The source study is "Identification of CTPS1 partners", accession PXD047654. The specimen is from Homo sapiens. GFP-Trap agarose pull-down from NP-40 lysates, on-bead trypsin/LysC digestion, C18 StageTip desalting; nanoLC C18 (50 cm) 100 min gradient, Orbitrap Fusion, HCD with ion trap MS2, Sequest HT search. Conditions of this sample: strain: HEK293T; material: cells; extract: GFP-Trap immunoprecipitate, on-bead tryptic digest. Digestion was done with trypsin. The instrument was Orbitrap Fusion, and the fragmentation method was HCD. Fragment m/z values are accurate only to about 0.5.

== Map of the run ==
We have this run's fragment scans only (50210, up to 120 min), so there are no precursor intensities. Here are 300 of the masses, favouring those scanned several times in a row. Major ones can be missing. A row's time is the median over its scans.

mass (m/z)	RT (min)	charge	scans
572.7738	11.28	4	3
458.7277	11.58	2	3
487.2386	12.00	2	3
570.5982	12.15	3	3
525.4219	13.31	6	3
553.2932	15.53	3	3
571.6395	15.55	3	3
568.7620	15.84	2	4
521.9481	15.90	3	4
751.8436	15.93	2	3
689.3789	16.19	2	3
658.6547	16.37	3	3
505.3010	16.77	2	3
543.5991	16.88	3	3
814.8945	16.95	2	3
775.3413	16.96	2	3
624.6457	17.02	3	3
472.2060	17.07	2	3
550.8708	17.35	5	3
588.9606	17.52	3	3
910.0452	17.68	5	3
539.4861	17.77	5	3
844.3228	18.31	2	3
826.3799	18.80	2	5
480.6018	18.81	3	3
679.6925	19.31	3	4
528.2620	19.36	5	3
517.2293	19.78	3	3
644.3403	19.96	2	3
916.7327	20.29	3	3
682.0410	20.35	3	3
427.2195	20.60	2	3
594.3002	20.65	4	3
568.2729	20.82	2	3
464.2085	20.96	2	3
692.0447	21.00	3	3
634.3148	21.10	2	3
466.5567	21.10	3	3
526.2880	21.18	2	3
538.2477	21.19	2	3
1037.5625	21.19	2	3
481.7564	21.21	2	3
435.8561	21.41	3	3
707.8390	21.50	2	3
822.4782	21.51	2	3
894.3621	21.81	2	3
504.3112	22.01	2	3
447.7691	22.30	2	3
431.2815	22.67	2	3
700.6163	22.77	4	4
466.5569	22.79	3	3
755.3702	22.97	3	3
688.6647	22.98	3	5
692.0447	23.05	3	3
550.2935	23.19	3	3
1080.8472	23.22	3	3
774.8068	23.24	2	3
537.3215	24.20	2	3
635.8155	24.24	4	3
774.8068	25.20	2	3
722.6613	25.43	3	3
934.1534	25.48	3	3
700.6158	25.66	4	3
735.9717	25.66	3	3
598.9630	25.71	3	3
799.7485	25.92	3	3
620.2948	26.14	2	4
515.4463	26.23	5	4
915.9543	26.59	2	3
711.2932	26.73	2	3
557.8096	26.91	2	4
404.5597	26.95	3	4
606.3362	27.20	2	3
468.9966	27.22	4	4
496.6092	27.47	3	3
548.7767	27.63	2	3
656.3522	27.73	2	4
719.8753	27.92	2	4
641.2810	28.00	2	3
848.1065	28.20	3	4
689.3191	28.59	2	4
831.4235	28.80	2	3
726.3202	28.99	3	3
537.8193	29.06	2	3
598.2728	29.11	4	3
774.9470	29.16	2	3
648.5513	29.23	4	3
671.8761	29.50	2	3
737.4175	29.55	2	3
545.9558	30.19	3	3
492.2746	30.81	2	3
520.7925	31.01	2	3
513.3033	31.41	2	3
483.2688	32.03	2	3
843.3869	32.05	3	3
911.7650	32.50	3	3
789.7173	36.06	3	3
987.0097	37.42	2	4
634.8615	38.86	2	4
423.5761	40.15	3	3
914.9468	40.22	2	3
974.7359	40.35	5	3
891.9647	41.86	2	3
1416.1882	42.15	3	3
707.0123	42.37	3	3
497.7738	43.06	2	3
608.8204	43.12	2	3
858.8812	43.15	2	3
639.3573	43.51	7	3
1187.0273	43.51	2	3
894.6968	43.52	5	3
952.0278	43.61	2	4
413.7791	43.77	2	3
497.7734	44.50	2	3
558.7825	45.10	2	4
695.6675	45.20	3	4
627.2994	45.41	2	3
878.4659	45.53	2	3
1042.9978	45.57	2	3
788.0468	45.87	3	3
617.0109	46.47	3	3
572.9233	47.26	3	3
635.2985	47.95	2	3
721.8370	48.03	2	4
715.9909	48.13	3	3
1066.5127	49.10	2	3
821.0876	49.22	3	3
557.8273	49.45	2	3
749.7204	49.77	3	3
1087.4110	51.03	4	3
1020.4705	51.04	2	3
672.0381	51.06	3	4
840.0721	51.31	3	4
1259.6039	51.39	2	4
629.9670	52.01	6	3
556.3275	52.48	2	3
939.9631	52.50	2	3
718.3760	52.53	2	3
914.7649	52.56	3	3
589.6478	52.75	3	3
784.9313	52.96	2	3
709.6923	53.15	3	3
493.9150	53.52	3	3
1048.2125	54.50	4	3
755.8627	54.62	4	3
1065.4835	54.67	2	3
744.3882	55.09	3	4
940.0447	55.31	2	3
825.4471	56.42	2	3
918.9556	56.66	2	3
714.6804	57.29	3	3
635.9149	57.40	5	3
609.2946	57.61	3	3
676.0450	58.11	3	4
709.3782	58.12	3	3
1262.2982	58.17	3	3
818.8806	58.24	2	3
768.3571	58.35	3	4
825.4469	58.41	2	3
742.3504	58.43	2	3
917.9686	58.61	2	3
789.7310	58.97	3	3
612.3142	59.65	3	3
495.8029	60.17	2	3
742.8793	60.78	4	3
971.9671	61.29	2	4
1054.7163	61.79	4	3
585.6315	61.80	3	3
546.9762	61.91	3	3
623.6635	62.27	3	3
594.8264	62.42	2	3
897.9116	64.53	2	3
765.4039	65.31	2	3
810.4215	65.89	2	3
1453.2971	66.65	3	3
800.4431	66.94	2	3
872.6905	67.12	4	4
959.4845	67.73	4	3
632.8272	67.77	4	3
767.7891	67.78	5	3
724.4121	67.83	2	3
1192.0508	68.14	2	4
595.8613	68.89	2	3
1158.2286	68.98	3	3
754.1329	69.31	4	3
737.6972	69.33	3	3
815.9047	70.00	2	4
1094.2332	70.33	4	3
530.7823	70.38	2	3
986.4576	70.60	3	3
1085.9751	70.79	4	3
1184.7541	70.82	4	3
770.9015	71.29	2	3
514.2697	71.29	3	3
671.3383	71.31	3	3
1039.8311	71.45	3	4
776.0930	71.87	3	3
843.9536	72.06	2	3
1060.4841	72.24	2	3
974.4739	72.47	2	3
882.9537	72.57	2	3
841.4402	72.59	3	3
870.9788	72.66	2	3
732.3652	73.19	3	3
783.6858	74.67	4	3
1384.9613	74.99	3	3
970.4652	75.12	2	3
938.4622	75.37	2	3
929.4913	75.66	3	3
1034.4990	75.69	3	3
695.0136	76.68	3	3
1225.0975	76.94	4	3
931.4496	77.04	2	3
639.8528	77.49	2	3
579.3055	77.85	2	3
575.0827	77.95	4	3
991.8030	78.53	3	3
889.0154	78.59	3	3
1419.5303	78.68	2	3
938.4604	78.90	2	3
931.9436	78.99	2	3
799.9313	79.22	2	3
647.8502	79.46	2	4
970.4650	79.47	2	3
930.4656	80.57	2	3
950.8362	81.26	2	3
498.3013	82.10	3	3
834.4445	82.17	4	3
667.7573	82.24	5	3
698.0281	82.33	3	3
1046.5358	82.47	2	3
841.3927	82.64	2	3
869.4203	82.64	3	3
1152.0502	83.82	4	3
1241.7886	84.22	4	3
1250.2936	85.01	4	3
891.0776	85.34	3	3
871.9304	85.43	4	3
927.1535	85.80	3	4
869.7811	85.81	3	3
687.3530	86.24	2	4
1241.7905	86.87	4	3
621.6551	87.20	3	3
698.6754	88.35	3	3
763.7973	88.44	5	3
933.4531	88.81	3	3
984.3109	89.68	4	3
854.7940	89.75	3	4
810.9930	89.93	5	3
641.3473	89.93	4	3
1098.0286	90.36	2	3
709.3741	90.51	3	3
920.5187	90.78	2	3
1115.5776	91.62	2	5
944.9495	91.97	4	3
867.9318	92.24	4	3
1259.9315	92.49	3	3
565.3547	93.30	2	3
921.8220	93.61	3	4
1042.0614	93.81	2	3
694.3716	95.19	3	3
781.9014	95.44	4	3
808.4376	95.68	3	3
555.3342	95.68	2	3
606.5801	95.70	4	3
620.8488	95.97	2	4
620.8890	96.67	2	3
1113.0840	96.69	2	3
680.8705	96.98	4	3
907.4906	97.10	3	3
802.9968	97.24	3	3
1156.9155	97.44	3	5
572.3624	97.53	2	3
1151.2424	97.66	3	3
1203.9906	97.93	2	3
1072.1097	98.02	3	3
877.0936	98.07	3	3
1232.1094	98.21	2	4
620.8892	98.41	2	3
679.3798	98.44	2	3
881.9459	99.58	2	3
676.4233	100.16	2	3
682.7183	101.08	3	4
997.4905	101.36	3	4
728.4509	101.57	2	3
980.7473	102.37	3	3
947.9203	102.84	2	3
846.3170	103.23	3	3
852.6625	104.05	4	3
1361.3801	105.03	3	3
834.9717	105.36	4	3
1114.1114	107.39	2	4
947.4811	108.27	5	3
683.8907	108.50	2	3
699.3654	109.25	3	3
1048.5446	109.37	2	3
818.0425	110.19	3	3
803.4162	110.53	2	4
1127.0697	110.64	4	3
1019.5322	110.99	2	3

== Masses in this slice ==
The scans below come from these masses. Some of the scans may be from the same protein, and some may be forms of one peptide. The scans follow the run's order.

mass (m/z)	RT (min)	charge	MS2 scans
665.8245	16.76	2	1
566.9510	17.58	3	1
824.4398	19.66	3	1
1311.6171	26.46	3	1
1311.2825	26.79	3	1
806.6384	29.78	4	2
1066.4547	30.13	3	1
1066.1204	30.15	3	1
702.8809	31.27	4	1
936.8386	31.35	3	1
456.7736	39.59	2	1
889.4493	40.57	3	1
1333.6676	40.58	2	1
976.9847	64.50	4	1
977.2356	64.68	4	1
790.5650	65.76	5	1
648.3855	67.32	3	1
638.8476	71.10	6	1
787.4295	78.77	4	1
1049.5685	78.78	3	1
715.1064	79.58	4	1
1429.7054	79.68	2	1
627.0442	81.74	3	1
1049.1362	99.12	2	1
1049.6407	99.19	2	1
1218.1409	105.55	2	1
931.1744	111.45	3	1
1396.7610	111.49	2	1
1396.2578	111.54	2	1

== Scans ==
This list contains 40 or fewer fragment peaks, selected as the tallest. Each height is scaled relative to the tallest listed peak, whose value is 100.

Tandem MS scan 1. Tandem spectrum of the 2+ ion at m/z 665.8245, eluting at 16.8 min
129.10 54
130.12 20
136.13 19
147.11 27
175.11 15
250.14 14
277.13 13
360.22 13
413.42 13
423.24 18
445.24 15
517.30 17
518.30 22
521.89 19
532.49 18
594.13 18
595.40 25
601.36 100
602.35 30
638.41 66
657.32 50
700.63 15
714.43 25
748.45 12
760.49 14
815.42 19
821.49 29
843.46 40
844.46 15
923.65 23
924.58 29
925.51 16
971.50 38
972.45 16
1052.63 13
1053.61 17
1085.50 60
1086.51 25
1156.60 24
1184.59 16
Best candidate: (ac)-MDRAPTEQNVK (99%)
Interpreted peaks: 1085.50 -> b9 | 129.10 -> y1-H2O | 843.46 -> b7 | 971.50 -> b8 | 147.11 -> y1 | 595.40 -> b5-H2O | 714.43 -> b6 | 1086.51 -> b9 iso1 | 1156.60 -> a10 | 815.42 -> y7 | 521.89 -> y9^2 | 1184.59 -> b10 | 972.45 -> b8 iso1 | 445.24 -> b3 | 844.46 -> b7 iso1 | 360.22 -> y3

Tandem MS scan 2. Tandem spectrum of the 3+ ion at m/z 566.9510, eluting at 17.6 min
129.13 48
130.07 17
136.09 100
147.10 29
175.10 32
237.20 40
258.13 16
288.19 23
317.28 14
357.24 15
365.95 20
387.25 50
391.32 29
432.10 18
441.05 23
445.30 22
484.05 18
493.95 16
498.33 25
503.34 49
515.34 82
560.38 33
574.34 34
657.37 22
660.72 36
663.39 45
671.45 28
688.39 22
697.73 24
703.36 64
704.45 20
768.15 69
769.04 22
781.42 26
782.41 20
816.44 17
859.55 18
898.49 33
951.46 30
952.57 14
Best candidate: none found

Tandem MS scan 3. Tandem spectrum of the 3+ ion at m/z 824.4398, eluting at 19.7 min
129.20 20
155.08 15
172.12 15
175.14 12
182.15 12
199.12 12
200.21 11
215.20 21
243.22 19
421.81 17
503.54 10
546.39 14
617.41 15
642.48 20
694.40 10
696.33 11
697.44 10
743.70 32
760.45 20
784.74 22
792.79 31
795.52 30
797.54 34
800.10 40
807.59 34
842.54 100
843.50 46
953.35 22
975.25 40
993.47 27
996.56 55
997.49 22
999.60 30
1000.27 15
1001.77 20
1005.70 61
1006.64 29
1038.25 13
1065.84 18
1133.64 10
Best candidate: EIVQQVKQQEQKYPQGVASQR (99%)
Interpreted peaks: 842.54 -> y8 | 1005.70 -> y9 | 843.50 -> y8 iso1 | 807.59 -> b7-H2O | 1006.64 -> y9 iso1 | 215.20 -> a2 | 1001.77 -> y17^2 | 243.22 -> b2 | 1065.84 -> y18^2 | 617.41 -> y6 | 175.14 -> y1 | 696.33 -> y12^2 | 1133.64 -> y10 | 503.54 -> y9^2

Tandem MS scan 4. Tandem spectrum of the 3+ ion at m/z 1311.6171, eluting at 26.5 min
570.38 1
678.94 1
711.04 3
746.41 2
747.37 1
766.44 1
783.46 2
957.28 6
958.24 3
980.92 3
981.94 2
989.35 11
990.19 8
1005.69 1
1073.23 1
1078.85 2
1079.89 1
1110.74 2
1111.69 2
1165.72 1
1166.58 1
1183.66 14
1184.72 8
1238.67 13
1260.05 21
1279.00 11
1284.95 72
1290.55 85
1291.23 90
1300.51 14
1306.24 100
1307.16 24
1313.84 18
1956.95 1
Best candidate: RPQYSNPPVQGEVMEGADNQGAGEQGRPVRQNM(ox)YR selected as M+1 (30%) or RPQYSNPPVQGEVM(ox)EGADNQGAGEQGRPVRQNMYR selected as M+1 (25%)
Interpreted peaks under the best match: 1290.55 -> y23^2 | 989.35 -> y17^2 | 711.04 -> y11^2 | 980.92 -> y17-NH3^2 | 1110.74 -> y20^2 | 746.41 -> b6

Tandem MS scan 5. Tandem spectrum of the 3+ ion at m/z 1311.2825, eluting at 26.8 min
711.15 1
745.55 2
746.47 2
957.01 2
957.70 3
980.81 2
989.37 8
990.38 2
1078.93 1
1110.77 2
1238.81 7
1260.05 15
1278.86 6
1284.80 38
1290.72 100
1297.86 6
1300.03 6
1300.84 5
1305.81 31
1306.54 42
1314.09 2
Best candidate: RPQYSNPPVQGEVM(ox)EGADNQGAGEQGRPVRQNMYR (40%) or RPQYSNPPVQGEVMEGADNQGAGEQGRPVRQNM(ox)YR (20%)
Interpreted peaks under the best match: 980.81 -> y17^2

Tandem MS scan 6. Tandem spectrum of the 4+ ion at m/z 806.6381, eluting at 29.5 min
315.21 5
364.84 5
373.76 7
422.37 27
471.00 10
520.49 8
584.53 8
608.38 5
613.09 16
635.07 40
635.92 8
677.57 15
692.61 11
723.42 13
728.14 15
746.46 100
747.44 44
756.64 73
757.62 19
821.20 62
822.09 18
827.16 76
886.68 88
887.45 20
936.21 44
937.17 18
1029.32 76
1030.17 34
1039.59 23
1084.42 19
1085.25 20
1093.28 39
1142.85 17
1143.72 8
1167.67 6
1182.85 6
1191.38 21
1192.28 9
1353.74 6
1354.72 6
Best candidate: RPQYSNPPVQGEVMEGADNQGAGEQGRPVR (99%)
Interpreted peaks: 746.46 -> b6 | 886.68 -> y17^2 | 827.16 -> y24^3 | 1029.32 -> y20^2 | 756.64 -> y15^2 | 821.20 -> y16^2 | 747.44 -> b6 iso1 | 936.21 -> y18^2 | 635.07 -> y12^2 | 1093.28 -> y21^2 | 422.37 -> b7^2 | 1039.59 -> b9 | 1191.38 -> y23^2 | 1084.42 -> y21-H2O^2 or y21-NH3^2 | 1142.85 -> y22^2 | 613.09 -> b11^2 | 728.14 -> y14^2 | 677.57 -> b12^2 | 692.61 -> y13^2 | 471.00 -> b8^2 | 520.49 -> b9^2 | 373.76 -> b6^2 | 1167.67 -> b10 | 1353.74 -> b12 | 1354.72 -> b12 iso1

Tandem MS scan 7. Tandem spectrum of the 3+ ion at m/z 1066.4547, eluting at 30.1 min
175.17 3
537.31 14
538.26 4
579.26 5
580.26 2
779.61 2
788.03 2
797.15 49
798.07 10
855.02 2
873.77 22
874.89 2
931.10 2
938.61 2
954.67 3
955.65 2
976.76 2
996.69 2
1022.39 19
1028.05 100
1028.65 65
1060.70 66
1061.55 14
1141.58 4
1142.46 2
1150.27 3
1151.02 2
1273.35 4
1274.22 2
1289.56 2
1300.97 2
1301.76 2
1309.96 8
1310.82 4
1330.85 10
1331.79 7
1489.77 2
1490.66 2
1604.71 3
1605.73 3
Best candidate: DGPHGDYRGGEGPGHDFRGGDFSSSDFQSR selected as M+1 (90%)
Interpreted peaks: 1028.05 -> y29^3 | 1028.65 -> y19^2 | 797.15 -> y14^2 | 873.77 -> y24^3 | 537.31 -> y4 | 1330.85 -> b26^2 | 1309.96 -> y24^2 | 579.26 -> b6 | 1273.35 -> b25^2 | 1141.58 -> b11 | 538.26 -> y4 iso1 | 1604.71 -> b16 | 1605.73 -> b16 iso1 | 1150.27 -> y22^2 | 954.67 -> b18^2 | 175.17 -> y1 | 1489.77 -> b15 | 580.26 -> b6 iso1 | 1289.56 -> y12 | 1490.66 -> b15 iso1 | 1142.46 -> b11 iso1

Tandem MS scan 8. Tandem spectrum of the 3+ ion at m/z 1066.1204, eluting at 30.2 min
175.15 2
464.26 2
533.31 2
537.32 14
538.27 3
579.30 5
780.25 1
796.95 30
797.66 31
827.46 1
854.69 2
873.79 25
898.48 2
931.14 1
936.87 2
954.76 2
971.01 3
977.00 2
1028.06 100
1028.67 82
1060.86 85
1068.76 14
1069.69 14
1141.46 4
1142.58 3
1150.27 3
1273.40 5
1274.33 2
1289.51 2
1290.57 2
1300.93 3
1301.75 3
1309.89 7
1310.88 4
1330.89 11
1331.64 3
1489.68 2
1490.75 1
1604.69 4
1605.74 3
Best candidate: DGPHGDYRGGEGPGHDFRGGDFSSSDFQSR (90%)
Interpreted peaks: 1028.06 -> y29^3 | 1028.67 -> y19^2 | 796.95 -> y14^2 | 873.79 -> y24^3 | 1068.76 -> b21^2 | 537.32 -> y4 | 1330.89 -> b26^2 | 1309.89 -> y24^2 | 1273.40 -> b25^2 | 579.30 -> b6 | 1604.69 -> b16 | 1141.46 -> b11 | 1605.74 -> b16 iso1 | 1150.27 -> y22^2 | 538.27 -> y4 iso1 | 854.69 -> y15^2 | 1489.68 -> b15 | 954.76 -> b18^2 | 175.15 -> y1 | 1289.51 -> y12 | 464.26 -> b5 | 898.48 -> b8 | 1290.57 -> y12 iso1 | 1490.75 -> b15 iso1

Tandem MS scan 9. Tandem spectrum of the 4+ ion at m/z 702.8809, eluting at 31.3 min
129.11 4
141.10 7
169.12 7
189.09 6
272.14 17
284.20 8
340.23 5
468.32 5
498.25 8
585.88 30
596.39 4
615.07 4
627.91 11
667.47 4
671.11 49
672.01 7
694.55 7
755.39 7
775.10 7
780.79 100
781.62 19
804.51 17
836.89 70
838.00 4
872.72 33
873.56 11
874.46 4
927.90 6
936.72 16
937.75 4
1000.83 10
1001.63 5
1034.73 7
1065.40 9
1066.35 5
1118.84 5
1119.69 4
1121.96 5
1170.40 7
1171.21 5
Best candidate: TSIPAPLEKQPNQPLRPADKEPEPR (90%)
Interpreted peaks: 780.79 -> y20^3 | 836.89 -> y22^3 | 872.72 -> y15^2 | 272.14 -> y2 | 804.51 -> y21^3 | 936.72 -> y16^2 | 1000.83 -> y17^2 | 1065.40 -> y18^2 or b10 | 284.20 -> b3-H2O or b6^2 | 498.25 -> y4 | 755.39 -> y6 | 1170.40 -> y20^2 | 189.09 -> b2

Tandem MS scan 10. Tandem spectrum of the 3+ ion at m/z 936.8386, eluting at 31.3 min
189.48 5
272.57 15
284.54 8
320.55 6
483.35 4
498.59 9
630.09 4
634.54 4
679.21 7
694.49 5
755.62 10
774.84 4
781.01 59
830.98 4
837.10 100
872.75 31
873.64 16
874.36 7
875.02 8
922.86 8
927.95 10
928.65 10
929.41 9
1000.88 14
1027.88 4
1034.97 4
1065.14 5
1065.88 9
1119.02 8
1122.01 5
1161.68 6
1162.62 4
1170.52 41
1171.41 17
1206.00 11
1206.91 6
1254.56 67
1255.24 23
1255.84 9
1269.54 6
Same neutral mass as scan 9, at another charge and at about the same time. The peaks in common include scan 9's b2, y2, y4, y6, y15^2, y17^2 and y20^2.
Best candidate: TSIPAPLEKQPNQPLRPADKEPEPR (99%)
Interpreted peaks: 1254.56 -> y22^2 | 1170.52 -> y20^2 | 872.75 -> y15^2 | 272.57 -> y2 | 1000.88 -> y17^2 | 1206.00 -> y21^2 | 927.95 -> y16-H2O^2 | 755.62 -> y6 | 1065.88 -> b10 | 498.59 -> y4 | 284.54 -> b3-H2O or b6^2 | 1269.54 -> b23^2 | 1122.01 -> y19^2 | 1065.14 -> y18^2 | 189.48 -> b2 | 630.09 -> b12-H2O^2 | 1027.88 -> b19^2

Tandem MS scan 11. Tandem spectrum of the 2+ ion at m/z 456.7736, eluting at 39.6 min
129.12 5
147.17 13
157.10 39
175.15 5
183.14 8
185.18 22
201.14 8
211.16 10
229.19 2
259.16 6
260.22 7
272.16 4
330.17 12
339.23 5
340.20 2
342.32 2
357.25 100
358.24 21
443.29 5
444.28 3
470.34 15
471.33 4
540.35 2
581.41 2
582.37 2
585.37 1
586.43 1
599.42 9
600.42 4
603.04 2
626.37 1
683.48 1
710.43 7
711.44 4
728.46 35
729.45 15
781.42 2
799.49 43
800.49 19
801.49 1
Best candidate: LAEEIPLK (99%)
Interpreted peaks: 357.25 -> y3 | 799.49 -> y7 | 157.10 -> a2 | 728.46 -> y6 | 185.18 -> b2 | 358.24 -> y3 iso1 | 800.49 -> y7 iso1 | 729.45 -> y6 iso1 | 470.34 -> y4 | 147.17 -> y1 | 599.42 -> y5 | 710.43 -> y6-H2O | 260.22 -> y2 | 129.12 -> y1-H2O | 443.29 -> b4 | 339.23 -> y3-H2O | 471.33 -> y4 iso1 | 600.42 -> y5 iso1 | 581.41 -> y5-H2O

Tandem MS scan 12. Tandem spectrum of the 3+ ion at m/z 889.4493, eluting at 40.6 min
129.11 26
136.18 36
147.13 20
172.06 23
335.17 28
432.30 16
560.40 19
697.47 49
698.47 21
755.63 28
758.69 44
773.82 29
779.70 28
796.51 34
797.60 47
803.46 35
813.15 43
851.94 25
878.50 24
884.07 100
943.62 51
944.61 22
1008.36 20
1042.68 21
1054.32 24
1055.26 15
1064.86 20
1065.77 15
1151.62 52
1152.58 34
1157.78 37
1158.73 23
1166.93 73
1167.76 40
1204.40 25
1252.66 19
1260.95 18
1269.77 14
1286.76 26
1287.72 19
Best candidate: NGYGFINRNDTKEDVFVHQTAIK (99%)
Interpreted peaks: 1166.93 -> y20^2 | 1151.62 -> b10 | 943.62 -> y8 | 697.47 -> y6 | 758.69 -> y13^2 | 813.15 -> b14^2 | 1157.78 -> y10 | 136.18 -> immonium Y | 803.46 -> b21^3 | 796.51 -> y7 | 1152.58 -> b10 iso1 | 335.17 -> b3 | 779.70 -> b20^3 | 755.63 -> b13^2 | 129.11 -> y1-H2O | 1286.76 -> y11 | 1204.40 -> b21^2 | 1054.32 -> b18^2 | 1158.73 -> y10 iso1 | 172.06 -> b2 | 944.61 -> y8 iso1 | 698.47 -> y6 iso1 | 1042.68 -> y9 | 1008.36 -> y17^2 | 1064.86 -> y18^2 | 147.13 -> y1 | 1287.72 -> y11 iso1 | 1252.66 -> b11 | 560.40 -> y5 | 1260.95 -> b22^2 | 432.30 -> y4

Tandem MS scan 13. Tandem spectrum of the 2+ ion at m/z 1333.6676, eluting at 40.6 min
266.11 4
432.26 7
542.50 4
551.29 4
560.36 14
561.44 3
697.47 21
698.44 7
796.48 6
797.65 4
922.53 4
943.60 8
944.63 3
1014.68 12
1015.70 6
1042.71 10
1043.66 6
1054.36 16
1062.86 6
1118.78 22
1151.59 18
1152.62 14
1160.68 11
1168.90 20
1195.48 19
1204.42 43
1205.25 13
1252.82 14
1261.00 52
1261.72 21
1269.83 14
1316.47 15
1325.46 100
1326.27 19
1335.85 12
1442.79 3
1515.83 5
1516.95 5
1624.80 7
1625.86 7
Same neutral mass as scan 12, in a different charge state and at about the same time. The peaks in common include that scan's b21^2, b22^2, y4, y5, y6, y7, y8 and y9.
Best candidate: NGYGFINRNDTKEDVFVHQTAIK (99%)
Interpreted peaks: 1261.00 -> b22^2 | 1204.42 -> b21^2 | 697.47 -> y6 | 1168.90 -> b20^2 | 1151.59 -> b10 | 1054.36 -> b18^2 | 560.36 -> y5 | 1152.62 -> b10 iso1 | 1252.82 -> b11 | 1042.71 -> y9 | 943.60 -> y8 | 432.26 -> y4 | 1624.80 -> b14 | 1625.86 -> b14 iso1 | 698.44 -> y6 iso1 | 796.48 -> y7 | 1043.66 -> y9 iso1 | 1516.95 -> y13 iso1 | 1515.83 -> y13 | 922.53 -> b8 | 542.50 -> y5-H2O | 797.65 -> y7 iso1 | 561.44 -> y5 iso1 | 944.63 -> y8 iso1

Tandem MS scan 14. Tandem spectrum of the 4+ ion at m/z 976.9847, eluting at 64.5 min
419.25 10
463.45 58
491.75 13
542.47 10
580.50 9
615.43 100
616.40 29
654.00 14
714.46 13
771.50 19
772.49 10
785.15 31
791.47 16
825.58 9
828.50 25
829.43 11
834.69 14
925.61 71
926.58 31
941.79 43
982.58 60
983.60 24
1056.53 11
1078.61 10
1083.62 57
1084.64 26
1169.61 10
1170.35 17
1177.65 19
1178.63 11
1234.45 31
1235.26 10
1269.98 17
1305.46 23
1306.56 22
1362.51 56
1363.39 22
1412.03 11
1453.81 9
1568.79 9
Best candidate: YLRSVGDGETVEFDVVEGEKGAEAANVTGPGGVPVQGSK (99%)
Interpreted peaks: 615.43 -> y6 | 925.61 -> y10 | 982.58 -> y11 | 463.45 -> y10^2 | 1083.62 -> y12 | 1362.51 -> b26^2 | 941.79 -> b27^3 | 926.58 -> y10 iso1 | 1234.45 -> b23^2 | 785.15 -> b14^2 | 616.40 -> y6 iso1 | 1084.64 -> y12 iso1 | 828.50 -> y9 | 983.60 -> y11 iso1 | 1305.46 -> b25^2 | 771.50 -> y8 | 1177.65 -> b11 | 1269.98 -> b24^2 | 791.47 -> b7 | 654.00 -> b12^2 | 834.69 -> b15^2 | 491.75 -> y11^2 | 714.46 -> y7 | 829.43 -> y9 iso1 | 1412.03 -> b27^2 | 1178.63 -> b11 iso1 | 772.49 -> y8 iso1 | 1078.61 -> b10 | 419.25 -> y4 | 542.47 -> y12^2 | 1568.79 -> b14 | 1453.81 -> b13

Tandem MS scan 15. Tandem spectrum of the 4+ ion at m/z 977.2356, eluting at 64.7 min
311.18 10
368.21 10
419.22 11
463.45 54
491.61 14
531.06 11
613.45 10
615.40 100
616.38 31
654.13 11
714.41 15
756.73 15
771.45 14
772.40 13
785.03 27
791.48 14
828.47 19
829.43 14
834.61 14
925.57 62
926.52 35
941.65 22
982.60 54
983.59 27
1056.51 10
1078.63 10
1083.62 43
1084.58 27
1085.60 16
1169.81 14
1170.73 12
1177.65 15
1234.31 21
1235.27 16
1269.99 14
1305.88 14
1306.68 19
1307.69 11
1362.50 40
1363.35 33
Best candidate: YLRSVGDGETVEFDVVEGEKGAEAANVTGPGGVPVQGSK selected as M+1 (85%)
Interpreted peaks: 615.40 -> y6 | 925.57 -> y10 | 982.60 -> y11 | 463.45 -> y10^2 | 1083.62 -> y12 | 1362.50 -> b26^2 | 926.52 -> y10 iso1 | 616.38 -> y6 iso1 | 983.59 -> y11 iso1 | 785.03 -> b14^2 | 1084.58 -> y12 iso1 | 941.65 -> b27^3 | 1234.31 -> b23^2 | 828.47 -> y9 | 1306.68 -> b12 | 714.41 -> y7 | 756.73 -> b21^3 | 1177.65 -> b11 | 1169.81 -> b22^2 | 791.48 -> b7 | 1269.99 -> b24^2 | 834.61 -> b15^2 | 771.45 -> y8 | 1307.69 -> b12 iso1 | 654.13 -> b12^2 | 419.22 -> y4 | 1078.63 -> b10

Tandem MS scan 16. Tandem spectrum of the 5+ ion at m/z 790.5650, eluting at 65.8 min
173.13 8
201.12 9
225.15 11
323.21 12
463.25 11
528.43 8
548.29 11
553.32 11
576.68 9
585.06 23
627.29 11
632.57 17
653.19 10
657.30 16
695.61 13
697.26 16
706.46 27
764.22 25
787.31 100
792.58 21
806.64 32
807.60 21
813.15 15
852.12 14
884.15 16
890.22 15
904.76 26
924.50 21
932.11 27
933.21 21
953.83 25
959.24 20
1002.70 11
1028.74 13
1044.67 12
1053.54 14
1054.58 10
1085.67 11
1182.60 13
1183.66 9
Best candidate: HSGNFPGRDSLPFDFQGHSGPPFANVEEHSFSYGAR selected as M+1 (98%)
Interpreted peaks: 904.76 -> y16^2 | 585.06 -> b11^2 | 924.50 -> y8 | 697.26 -> b7 or y19^3 | 1053.54 -> y9 | 852.12 -> b24^3 | 695.61 -> b19^3 | 1182.60 -> y10 | 553.32 -> y5 | 225.15 -> b2 | 1054.58 -> y9 iso1 | 1183.66 -> y10 iso1 | 528.43 -> b10^2

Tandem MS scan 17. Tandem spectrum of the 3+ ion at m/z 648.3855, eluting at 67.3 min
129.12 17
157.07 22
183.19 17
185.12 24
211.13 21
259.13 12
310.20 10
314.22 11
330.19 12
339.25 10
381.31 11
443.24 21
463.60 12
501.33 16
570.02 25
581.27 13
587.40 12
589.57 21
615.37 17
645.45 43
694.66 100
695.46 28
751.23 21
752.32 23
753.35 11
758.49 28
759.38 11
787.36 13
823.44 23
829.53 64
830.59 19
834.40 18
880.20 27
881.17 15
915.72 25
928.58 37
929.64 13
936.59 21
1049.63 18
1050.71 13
Best candidate: LAEEIPLKILAHNGLVGR (99%)
Interpreted peaks: 694.66 -> y13^2 | 645.45 -> y12^2 | 880.20 -> y16^2 | 915.72 -> y17^2 | 185.12 -> b2 | 823.44 -> y8 | 752.32 -> y7 | 157.07 -> y1-H2O or a2 | 443.24 -> b4 | 936.59 -> y9 | 589.57 -> y11^2 | 751.23 -> y14^2 | 1049.63 -> y10 | 615.37 -> y6 | 501.33 -> y5 | 1050.71 -> y10 iso1 | 587.40 -> b11-H2O^2 or y16^3 | 463.60 -> y13^3 | 753.35 -> y7 iso1 | 314.22 -> b3

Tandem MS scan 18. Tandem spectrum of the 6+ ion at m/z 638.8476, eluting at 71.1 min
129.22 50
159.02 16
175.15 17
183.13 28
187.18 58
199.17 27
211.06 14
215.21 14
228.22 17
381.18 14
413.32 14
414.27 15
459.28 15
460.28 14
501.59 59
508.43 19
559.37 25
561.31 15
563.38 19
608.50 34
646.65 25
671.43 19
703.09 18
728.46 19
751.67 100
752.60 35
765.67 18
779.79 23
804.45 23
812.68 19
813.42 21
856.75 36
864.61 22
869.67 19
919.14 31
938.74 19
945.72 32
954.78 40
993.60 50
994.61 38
Best candidate: WSHSVTQAGVQWHNLGSLQPLPLGLKPSSHLSLPR (90%)
Interpreted peaks: 751.67 -> y14^2 | 993.60 -> y9 | 994.61 -> y9 iso1 | 856.75 -> y16^2 | 646.65 -> y12^2 | 938.74 -> b17^2 | 703.09 -> y13^2 | 175.15 -> y1 | 159.02 -> immonium W | 561.31 -> y10^2

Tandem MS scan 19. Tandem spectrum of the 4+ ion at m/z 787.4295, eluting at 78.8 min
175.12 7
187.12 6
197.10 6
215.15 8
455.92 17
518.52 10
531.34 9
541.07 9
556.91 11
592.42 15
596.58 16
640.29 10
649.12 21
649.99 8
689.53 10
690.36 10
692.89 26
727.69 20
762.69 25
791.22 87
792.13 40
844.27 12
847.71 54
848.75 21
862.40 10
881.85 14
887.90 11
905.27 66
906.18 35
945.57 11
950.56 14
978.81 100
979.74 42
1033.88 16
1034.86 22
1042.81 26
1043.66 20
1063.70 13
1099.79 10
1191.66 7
Best candidate: ITVHKELELQFDLGNLLASDRNPPTGLR (99%)
Interpreted peaks: 978.81 -> y18^2 | 791.22 -> y15^2 | 905.27 -> y17^2 | 847.71 -> y16^2 | 1042.81 -> y19^2 | 762.69 -> y14^2 | 649.12 -> y12^2 | 455.92 -> y8^2 | 596.58 -> b10^2 | 592.42 -> y11^2 | 950.56 -> b8 | 1063.70 -> b9 | 556.91 -> y10^2 | 640.29 -> y6 | 215.15 -> b2 | 1191.66 -> b10 | 175.12 -> y1 | 187.12 -> a2 | 197.10 -> b2-H2O

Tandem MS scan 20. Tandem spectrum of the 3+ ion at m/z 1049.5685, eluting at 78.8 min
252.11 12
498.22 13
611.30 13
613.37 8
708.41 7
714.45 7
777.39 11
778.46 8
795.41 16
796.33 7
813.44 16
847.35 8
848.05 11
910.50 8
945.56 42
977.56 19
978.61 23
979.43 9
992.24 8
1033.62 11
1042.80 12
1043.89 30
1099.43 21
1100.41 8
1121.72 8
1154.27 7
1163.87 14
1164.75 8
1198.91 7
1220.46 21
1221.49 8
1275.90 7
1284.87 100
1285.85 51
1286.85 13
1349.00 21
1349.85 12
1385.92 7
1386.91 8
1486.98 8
The same neutral mass as scan 19, in a different charge state and at about the same time. Shared peaks include that scan's y16^2, y18^2 and y19^2.
Best candidate: ITVHKELELQFDLGNLLASDRNPPTGLR (90%)
Interpreted peaks: 1284.87 -> y23^2 | 945.56 -> y25^3 | 1043.89 -> parent-H2O^3 | 978.61 -> y18^2 | 1220.46 -> y22^2 | 1099.43 -> y20^2 | 1349.00 -> y24^2 | 1163.87 -> y21^2 | 1042.80 -> y19^2 | 1033.62 -> y19-H2O^2 | 847.35 -> y16^2 | 910.50 -> y8 | 1486.98 -> b27^2 | 1275.90 -> y23-H2O^2 | 708.41 -> b6

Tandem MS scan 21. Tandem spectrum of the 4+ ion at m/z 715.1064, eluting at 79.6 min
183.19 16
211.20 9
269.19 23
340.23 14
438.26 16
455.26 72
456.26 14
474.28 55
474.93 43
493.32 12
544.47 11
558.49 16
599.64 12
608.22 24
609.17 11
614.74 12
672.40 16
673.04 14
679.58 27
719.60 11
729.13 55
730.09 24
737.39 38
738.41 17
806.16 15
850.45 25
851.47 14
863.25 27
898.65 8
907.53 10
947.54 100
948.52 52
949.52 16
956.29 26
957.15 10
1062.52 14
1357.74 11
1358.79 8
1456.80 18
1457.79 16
Best candidate: ARDDTKEWLIEVPGNADPLEDQFAK (99%)
Interpreted peaks: 947.54 -> y8 | 474.28 -> y8^2 | 729.13 -> b12^2 | 948.52 -> y8 iso1 | 737.39 -> y6 | 863.25 -> b15^2 or y16-H2O^2 | 679.58 -> b11^2 | 956.29 -> b17^2 | 850.45 -> y7 | 608.22 -> y5 | 1456.80 -> b12 | 738.41 -> y6 iso1 | 1457.79 -> b12 iso1 | 183.19 -> y3^2 | 558.49 -> b9^2 | 806.16 -> b14^2 | 1062.52 -> y9 | 851.47 -> y7 iso1 | 599.64 -> b16^3 | 493.32 -> y4 | 614.74 -> b10^2 | 609.17 -> y5 iso1 | 1357.74 -> b11 | 211.20 -> b2-NH3 | 898.65 -> b16^2 | 1358.79 -> b11 iso1

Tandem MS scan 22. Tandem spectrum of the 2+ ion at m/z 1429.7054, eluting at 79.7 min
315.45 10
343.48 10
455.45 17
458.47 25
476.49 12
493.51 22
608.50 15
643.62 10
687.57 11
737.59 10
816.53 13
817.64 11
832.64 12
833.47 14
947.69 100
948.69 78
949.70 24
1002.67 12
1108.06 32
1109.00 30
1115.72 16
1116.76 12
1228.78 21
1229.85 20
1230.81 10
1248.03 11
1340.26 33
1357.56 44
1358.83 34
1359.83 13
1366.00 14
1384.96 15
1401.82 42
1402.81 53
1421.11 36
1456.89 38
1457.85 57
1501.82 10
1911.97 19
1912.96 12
Best candidate: ARDDTKEWLIEVPGNADPLEDQFAK selected as M+1 (95%)
Interpreted peaks: 947.69 -> y8 | 1401.82 -> y13 | 1456.89 -> b12 | 458.47 -> b4 | 493.51 -> y4 | 1228.78 -> b10 | 1229.85 -> b10 iso1 | 1115.72 -> b9 | 608.50 -> y5 | 1384.96 -> y24-H2O^2 | 833.47 -> y7-NH3 | 816.53 -> b7 | 1116.76 -> b9 iso1 | 476.49 -> y4-NH3 | 1002.67 -> b8 | 832.64 -> y7-H2O | 687.57 -> b6 | 315.45 -> a3 | 343.48 -> b3 | 737.59 -> y6

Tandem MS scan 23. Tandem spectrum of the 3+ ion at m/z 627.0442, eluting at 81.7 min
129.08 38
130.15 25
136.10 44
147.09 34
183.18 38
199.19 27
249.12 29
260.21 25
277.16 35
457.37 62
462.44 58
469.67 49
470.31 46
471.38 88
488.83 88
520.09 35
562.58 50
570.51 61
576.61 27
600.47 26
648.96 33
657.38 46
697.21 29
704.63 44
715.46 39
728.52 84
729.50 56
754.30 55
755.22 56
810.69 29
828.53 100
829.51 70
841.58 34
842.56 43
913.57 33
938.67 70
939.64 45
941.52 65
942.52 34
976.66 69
Best candidate: (pyro)-QLFGDRKLPLAGQVLLK (99%)
Interpreted peaks: 471.38 -> b8^2 | 728.52 -> y7 | 938.67 -> y9 | 941.52 -> b8 | 754.30 -> b14^2 or y14^2 | 657.38 -> y6 | 939.64 -> y9 iso1 | 704.63 -> b13^2 | 520.09 -> b9^2 | 147.09 -> y1 | 942.52 -> b8 iso1 | 841.58 -> y8 | 810.69 -> b15^2 | 576.61 -> b10^2 | 600.47 -> y5 | 260.21 -> y2

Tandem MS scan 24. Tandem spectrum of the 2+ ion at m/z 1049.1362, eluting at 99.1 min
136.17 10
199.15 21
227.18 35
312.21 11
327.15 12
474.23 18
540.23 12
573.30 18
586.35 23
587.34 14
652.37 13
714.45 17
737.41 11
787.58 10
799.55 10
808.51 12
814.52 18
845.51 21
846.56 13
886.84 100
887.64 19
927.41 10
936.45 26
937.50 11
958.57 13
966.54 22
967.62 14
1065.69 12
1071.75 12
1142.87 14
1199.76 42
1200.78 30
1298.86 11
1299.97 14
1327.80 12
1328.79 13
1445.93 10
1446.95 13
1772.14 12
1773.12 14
Best candidate: ILVPTQFVGAIIGKEGLTIK (99%)
Interpreted peaks: 886.84 -> y17^2 | 1199.76 -> y12 | 227.18 -> b2 | 1200.78 -> y12 iso1 | 845.51 -> y8 | 199.15 -> a2 | 474.23 -> y4 | 714.45 -> y14-H2O^2 | 1773.12 -> y17 iso1 | 1142.87 -> y11 | 846.56 -> y8 iso1 | 958.57 -> y9 | 652.37 -> b6 | 1071.75 -> y10 | 1772.14 -> y17 | 1298.86 -> y13 | 787.58 -> y15^2 | 1445.93 -> y14 | 799.55 -> b7

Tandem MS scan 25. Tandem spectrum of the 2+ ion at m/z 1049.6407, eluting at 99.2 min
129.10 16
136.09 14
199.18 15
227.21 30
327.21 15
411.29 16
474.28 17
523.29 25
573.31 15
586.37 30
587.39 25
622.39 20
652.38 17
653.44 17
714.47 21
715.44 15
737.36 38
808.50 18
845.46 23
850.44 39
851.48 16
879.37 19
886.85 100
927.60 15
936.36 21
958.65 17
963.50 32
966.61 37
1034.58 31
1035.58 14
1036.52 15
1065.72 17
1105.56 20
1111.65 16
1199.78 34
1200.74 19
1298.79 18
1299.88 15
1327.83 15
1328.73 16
Best candidate: ILVPTQFVGAIIGKEGLTIK selected as M+1 (90%)
Interpreted peaks: 886.85 -> y17^2 | 1199.78 -> y12 | 227.21 -> b2 | 845.46 -> y8 | 936.36 -> y18^2 | 714.47 -> y14-H2O^2 | 1200.74 -> y12 iso1 | 1298.79 -> y13 | 474.28 -> y4 | 958.65 -> y9 | 652.38 -> b6 | 129.10 -> y1-H2O | 1111.65 -> a11 | 199.18 -> a2 | 927.60 -> a9 | 1299.88 -> y13 iso1

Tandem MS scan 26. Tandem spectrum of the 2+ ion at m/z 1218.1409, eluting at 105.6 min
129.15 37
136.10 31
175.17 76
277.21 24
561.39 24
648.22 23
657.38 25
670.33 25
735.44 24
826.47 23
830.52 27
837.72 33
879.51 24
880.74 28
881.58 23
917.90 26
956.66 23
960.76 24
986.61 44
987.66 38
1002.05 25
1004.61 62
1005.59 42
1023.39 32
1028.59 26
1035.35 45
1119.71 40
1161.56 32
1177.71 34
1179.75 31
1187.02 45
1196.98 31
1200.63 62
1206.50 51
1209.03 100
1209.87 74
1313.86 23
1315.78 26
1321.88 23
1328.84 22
Best candidate: LYIGNLSPAVTADDLRQLFGDR selected as M+1 (99%)
Interpreted peaks: 1209.03 -> parent-H2O^2 | 175.17 -> y1 | 1004.61 -> y8 | 1200.63 -> b12 | 986.61 -> y8-H2O | 1005.59 -> y8 iso1 | 1119.71 -> y9 | 837.72 -> y15^2 | 1161.56 -> y21^2 | 1023.39 -> y19^2 | 136.10 -> immonium Y | 830.52 -> a8 | 1028.59 -> b10 | 1315.78 -> b13 | 657.38 -> b6-NH3 | 735.44 -> y6 | 277.21 -> b2 | 561.39 -> b5

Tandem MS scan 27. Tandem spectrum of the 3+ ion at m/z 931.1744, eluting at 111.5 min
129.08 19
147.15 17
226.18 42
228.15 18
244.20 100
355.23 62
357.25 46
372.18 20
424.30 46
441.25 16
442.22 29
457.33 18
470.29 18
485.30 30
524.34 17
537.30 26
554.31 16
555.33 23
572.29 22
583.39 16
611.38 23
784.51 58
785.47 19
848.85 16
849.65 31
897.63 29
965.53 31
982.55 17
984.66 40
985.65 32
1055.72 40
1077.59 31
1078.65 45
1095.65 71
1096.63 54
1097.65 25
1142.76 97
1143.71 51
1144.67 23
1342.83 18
Best candidate: LNSGISPDPTLPQESISASLNSLLLPK (99%)
Interpreted peaks: 244.20 -> y2 | 1142.76 -> y11 | 1095.65 -> b11 | 355.23 -> b4-NH3 | 784.51 -> y7 | 1096.63 -> b11 iso1 | 1143.71 -> y11 iso1 | 357.25 -> y3 | 226.18 -> y2-H2O | 1055.72 -> y10 | 984.66 -> y9 | 985.65 -> y9 iso1 | 1077.59 -> b11-H2O | 965.53 -> b10-NH3 | 485.30 -> b5 | 897.63 -> y8 | 555.33 -> b6-NH3 | 572.29 -> b6 | 372.18 -> b4 | 129.08 -> y1-H2O | 785.47 -> y7 iso1 | 470.29 -> y4 | 457.33 -> a5 | 228.15 -> b2 | 1342.83 -> y13 | 982.55 -> b10 | 147.15 -> y1 | 583.39 -> y5 | 441.25 -> b9^2 | 554.31 -> b6-H2O | 848.85 -> y16^2

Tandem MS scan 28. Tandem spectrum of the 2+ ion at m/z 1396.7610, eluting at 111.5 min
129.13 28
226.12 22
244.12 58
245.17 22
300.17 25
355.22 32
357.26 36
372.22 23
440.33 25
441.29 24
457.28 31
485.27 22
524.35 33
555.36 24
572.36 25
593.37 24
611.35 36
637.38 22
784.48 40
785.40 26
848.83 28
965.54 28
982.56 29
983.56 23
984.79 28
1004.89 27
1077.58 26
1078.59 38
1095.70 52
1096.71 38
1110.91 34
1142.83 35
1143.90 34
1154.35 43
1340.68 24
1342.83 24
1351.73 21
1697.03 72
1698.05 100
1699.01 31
Best candidate: LNSGISPDPTLPQESISASLNSLLLPK selected as M+1 (90%)
Interpreted peaks: 1697.03 -> y16 | 244.12 -> y2 | 1095.70 -> b11 | 1154.35 -> y22^2 | 784.48 -> b8 or y7 | 1096.71 -> b11 iso1 | 1078.59 -> b11-NH3 | 357.26 -> y3 | 1142.83 -> y11 | 1110.91 -> y21^2 | 355.22 -> b4-NH3 | 457.28 -> a5 | 982.56 -> b10 | 965.54 -> b10-NH3 | 984.79 -> y9 | 129.13 -> y1-H2O | 1004.89 -> y19^2 | 1077.58 -> b11-H2O | 572.36 -> b6 | 555.36 -> b6-NH3 | 1342.83 -> y13 | 372.22 -> b4 | 226.12 -> y2-H2O | 485.27 -> b5

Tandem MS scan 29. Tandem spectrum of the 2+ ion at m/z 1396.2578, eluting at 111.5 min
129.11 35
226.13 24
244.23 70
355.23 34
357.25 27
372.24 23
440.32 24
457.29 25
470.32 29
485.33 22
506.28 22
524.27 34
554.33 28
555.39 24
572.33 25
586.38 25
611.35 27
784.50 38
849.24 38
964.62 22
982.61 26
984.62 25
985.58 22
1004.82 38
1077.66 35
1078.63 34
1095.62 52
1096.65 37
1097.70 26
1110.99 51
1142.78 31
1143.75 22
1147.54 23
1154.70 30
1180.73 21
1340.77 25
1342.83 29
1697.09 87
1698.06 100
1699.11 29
Same neutral mass as scan 27, in a different charge state and at about the same time. The peaks in common include that scan's b11, y2, y3, y4, y9, y11, y13 and y16^2.
Best candidate: LNSGISPDPTLPQESISASLNSLLLPK (90%)
Interpreted peaks: 1698.06 -> y16 iso1 | 1697.09 -> y16 | 244.23 -> y2 | 1095.62 -> b11 | 1110.99 -> y21^2 | 849.24 -> y16^2 | 1004.82 -> y19^2 | 784.50 -> y7 or b8 | 1096.65 -> b11 iso1 | 1077.66 -> b11-H2O | 129.11 -> y1-H2O | 355.23 -> b4-NH3 | 1142.78 -> y11 | 470.32 -> y4 | 1342.83 -> y13 | 554.33 -> b6-H2O | 357.25 -> y3 | 982.61 -> b10 | 457.29 -> a5 | 984.62 -> y9 | 572.33 -> b6 | 226.13 -> y2-H2O | 372.24 -> b4 | 1143.75 -> y11 iso1 | 964.62 -> b10-H2O | 485.33 -> b5

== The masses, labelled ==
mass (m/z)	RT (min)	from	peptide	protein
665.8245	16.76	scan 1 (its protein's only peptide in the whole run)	(ac)-MDRAPTEQNVK	SECISBP2L (rests on one peptide)
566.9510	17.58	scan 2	not assigned	-
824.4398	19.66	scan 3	EIVQQVKQQEQKYPQGVASQR	IGF2BP2
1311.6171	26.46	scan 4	RPQYSNPPVQGEVMEGADNQGAGEQGRPVRQNM(ox)YR selected as M+1 (only a guess)	YBX1, if the peptide is right
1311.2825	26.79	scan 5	RPQYSNPPVQGEVM(ox)EGADNQGAGEQGRPVRQNMYR (only a guess)	YBX1, if the peptide is right
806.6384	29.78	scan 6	RPQYSNPPVQGEVMEGADNQGAGEQGRPVR	YBX1
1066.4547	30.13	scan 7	DGPHGDYRGGEGPGHDFRGGDFSSSDFQSR selected as M+1	RBM6
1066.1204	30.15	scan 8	DGPHGDYRGGEGPGHDFRGGDFSSSDFQSR	RBM6
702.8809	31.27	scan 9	TSIPAPLEKQPNQPLRPADKEPEPR	RBM6
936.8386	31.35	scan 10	TSIPAPLEKQPNQPLRPADKEPEPR	RBM6
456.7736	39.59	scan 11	LAEEIPLK	IGF2BP2
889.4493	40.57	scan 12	NGYGFINRNDTKEDVFVHQTAIK	YBX1 (or a close relative)
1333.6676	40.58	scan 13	NGYGFINRNDTKEDVFVHQTAIK	YBX1 (or a close relative)
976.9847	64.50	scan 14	YLRSVGDGETVEFDVVEGEKGAEAANVTGPGGVPVQGSK	YBX1
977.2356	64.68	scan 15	YLRSVGDGETVEFDVVEGEKGAEAANVTGPGGVPVQGSK selected as M+1	YBX1
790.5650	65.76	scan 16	HSGNFPGRDSLPFDFQGHSGPPFANVEEHSFSYGAR selected as M+1	RBM6
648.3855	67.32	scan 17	LAEEIPLKILAHNGLVGR	IGF2BP2
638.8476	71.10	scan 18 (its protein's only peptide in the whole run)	WSHSVTQAGVQWHNLGSLQPLPLGLKPSSHLSLPR	RPP30 (rests on one peptide)
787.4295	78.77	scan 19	ITVHKELELQFDLGNLLASDRNPPTGLR	RRS1
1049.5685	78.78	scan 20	ITVHKELELQFDLGNLLASDRNPPTGLR	RRS1
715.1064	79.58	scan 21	ARDDTKEWLIEVPGNADPLEDQFAK	RRS1
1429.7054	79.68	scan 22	ARDDTKEWLIEVPGNADPLEDQFAK selected as M+1	RRS1
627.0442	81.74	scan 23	(pyro)-QLFGDRKLPLAGQVLLK	IGF2BP2
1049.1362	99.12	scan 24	ILVPTQFVGAIIGKEGLTIK	IGF2BP2
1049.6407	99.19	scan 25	ILVPTQFVGAIIGKEGLTIK selected as M+1	IGF2BP2
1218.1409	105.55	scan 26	LYIGNLSPAVTADDLRQLFGDR selected as M+1	IGF2BP2
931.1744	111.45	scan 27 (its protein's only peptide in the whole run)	LNSGISPDPTLPQESISASLNSLLLPK	GEN1 (rests on one peptide)
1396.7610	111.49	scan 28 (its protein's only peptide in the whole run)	LNSGISPDPTLPQESISASLNSLLLPK selected as M+1	GEN1 (rests on one peptide)
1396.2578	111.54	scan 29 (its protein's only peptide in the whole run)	LNSGISPDPTLPQESISASLNSLLLPK	GEN1 (rests on one peptide)

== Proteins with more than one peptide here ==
- Scans 3, 11, 17, 23, 24, 25 and 26: 6 peptides of Insulin-like growth factor 2 mRNA-binding protein 2 (IGF2BP2, Q9Y6M1). These scans cover residues 5-37, 198-217, 271-288 and 577-597 of its 599 residues.
- Scans 6, 12, 13, 14 and 15: 3 peptides of Y-box-binding protein 1 (YBX1, P67809). These scans cover residues 70-92, 99-137 and 205-234 of its 324 residues. 1 of the peptides could also come from a close relative. Scans 4 and 5 may belong here too.
- Scans 7, 8, 9, 10 and 16: 3 peptides of RNA-binding protein 6 (RBM6, P78332). These scans cover residues 43-108 and 581-605 of its 1123 residues.
- Scans 19, 20, 21 and 22: 2 peptides of Ribosome biogenesis regulatory protein homolog (RRS1, Q15050). These scans cover residues 24-51 and 149-173 of its 365 residues.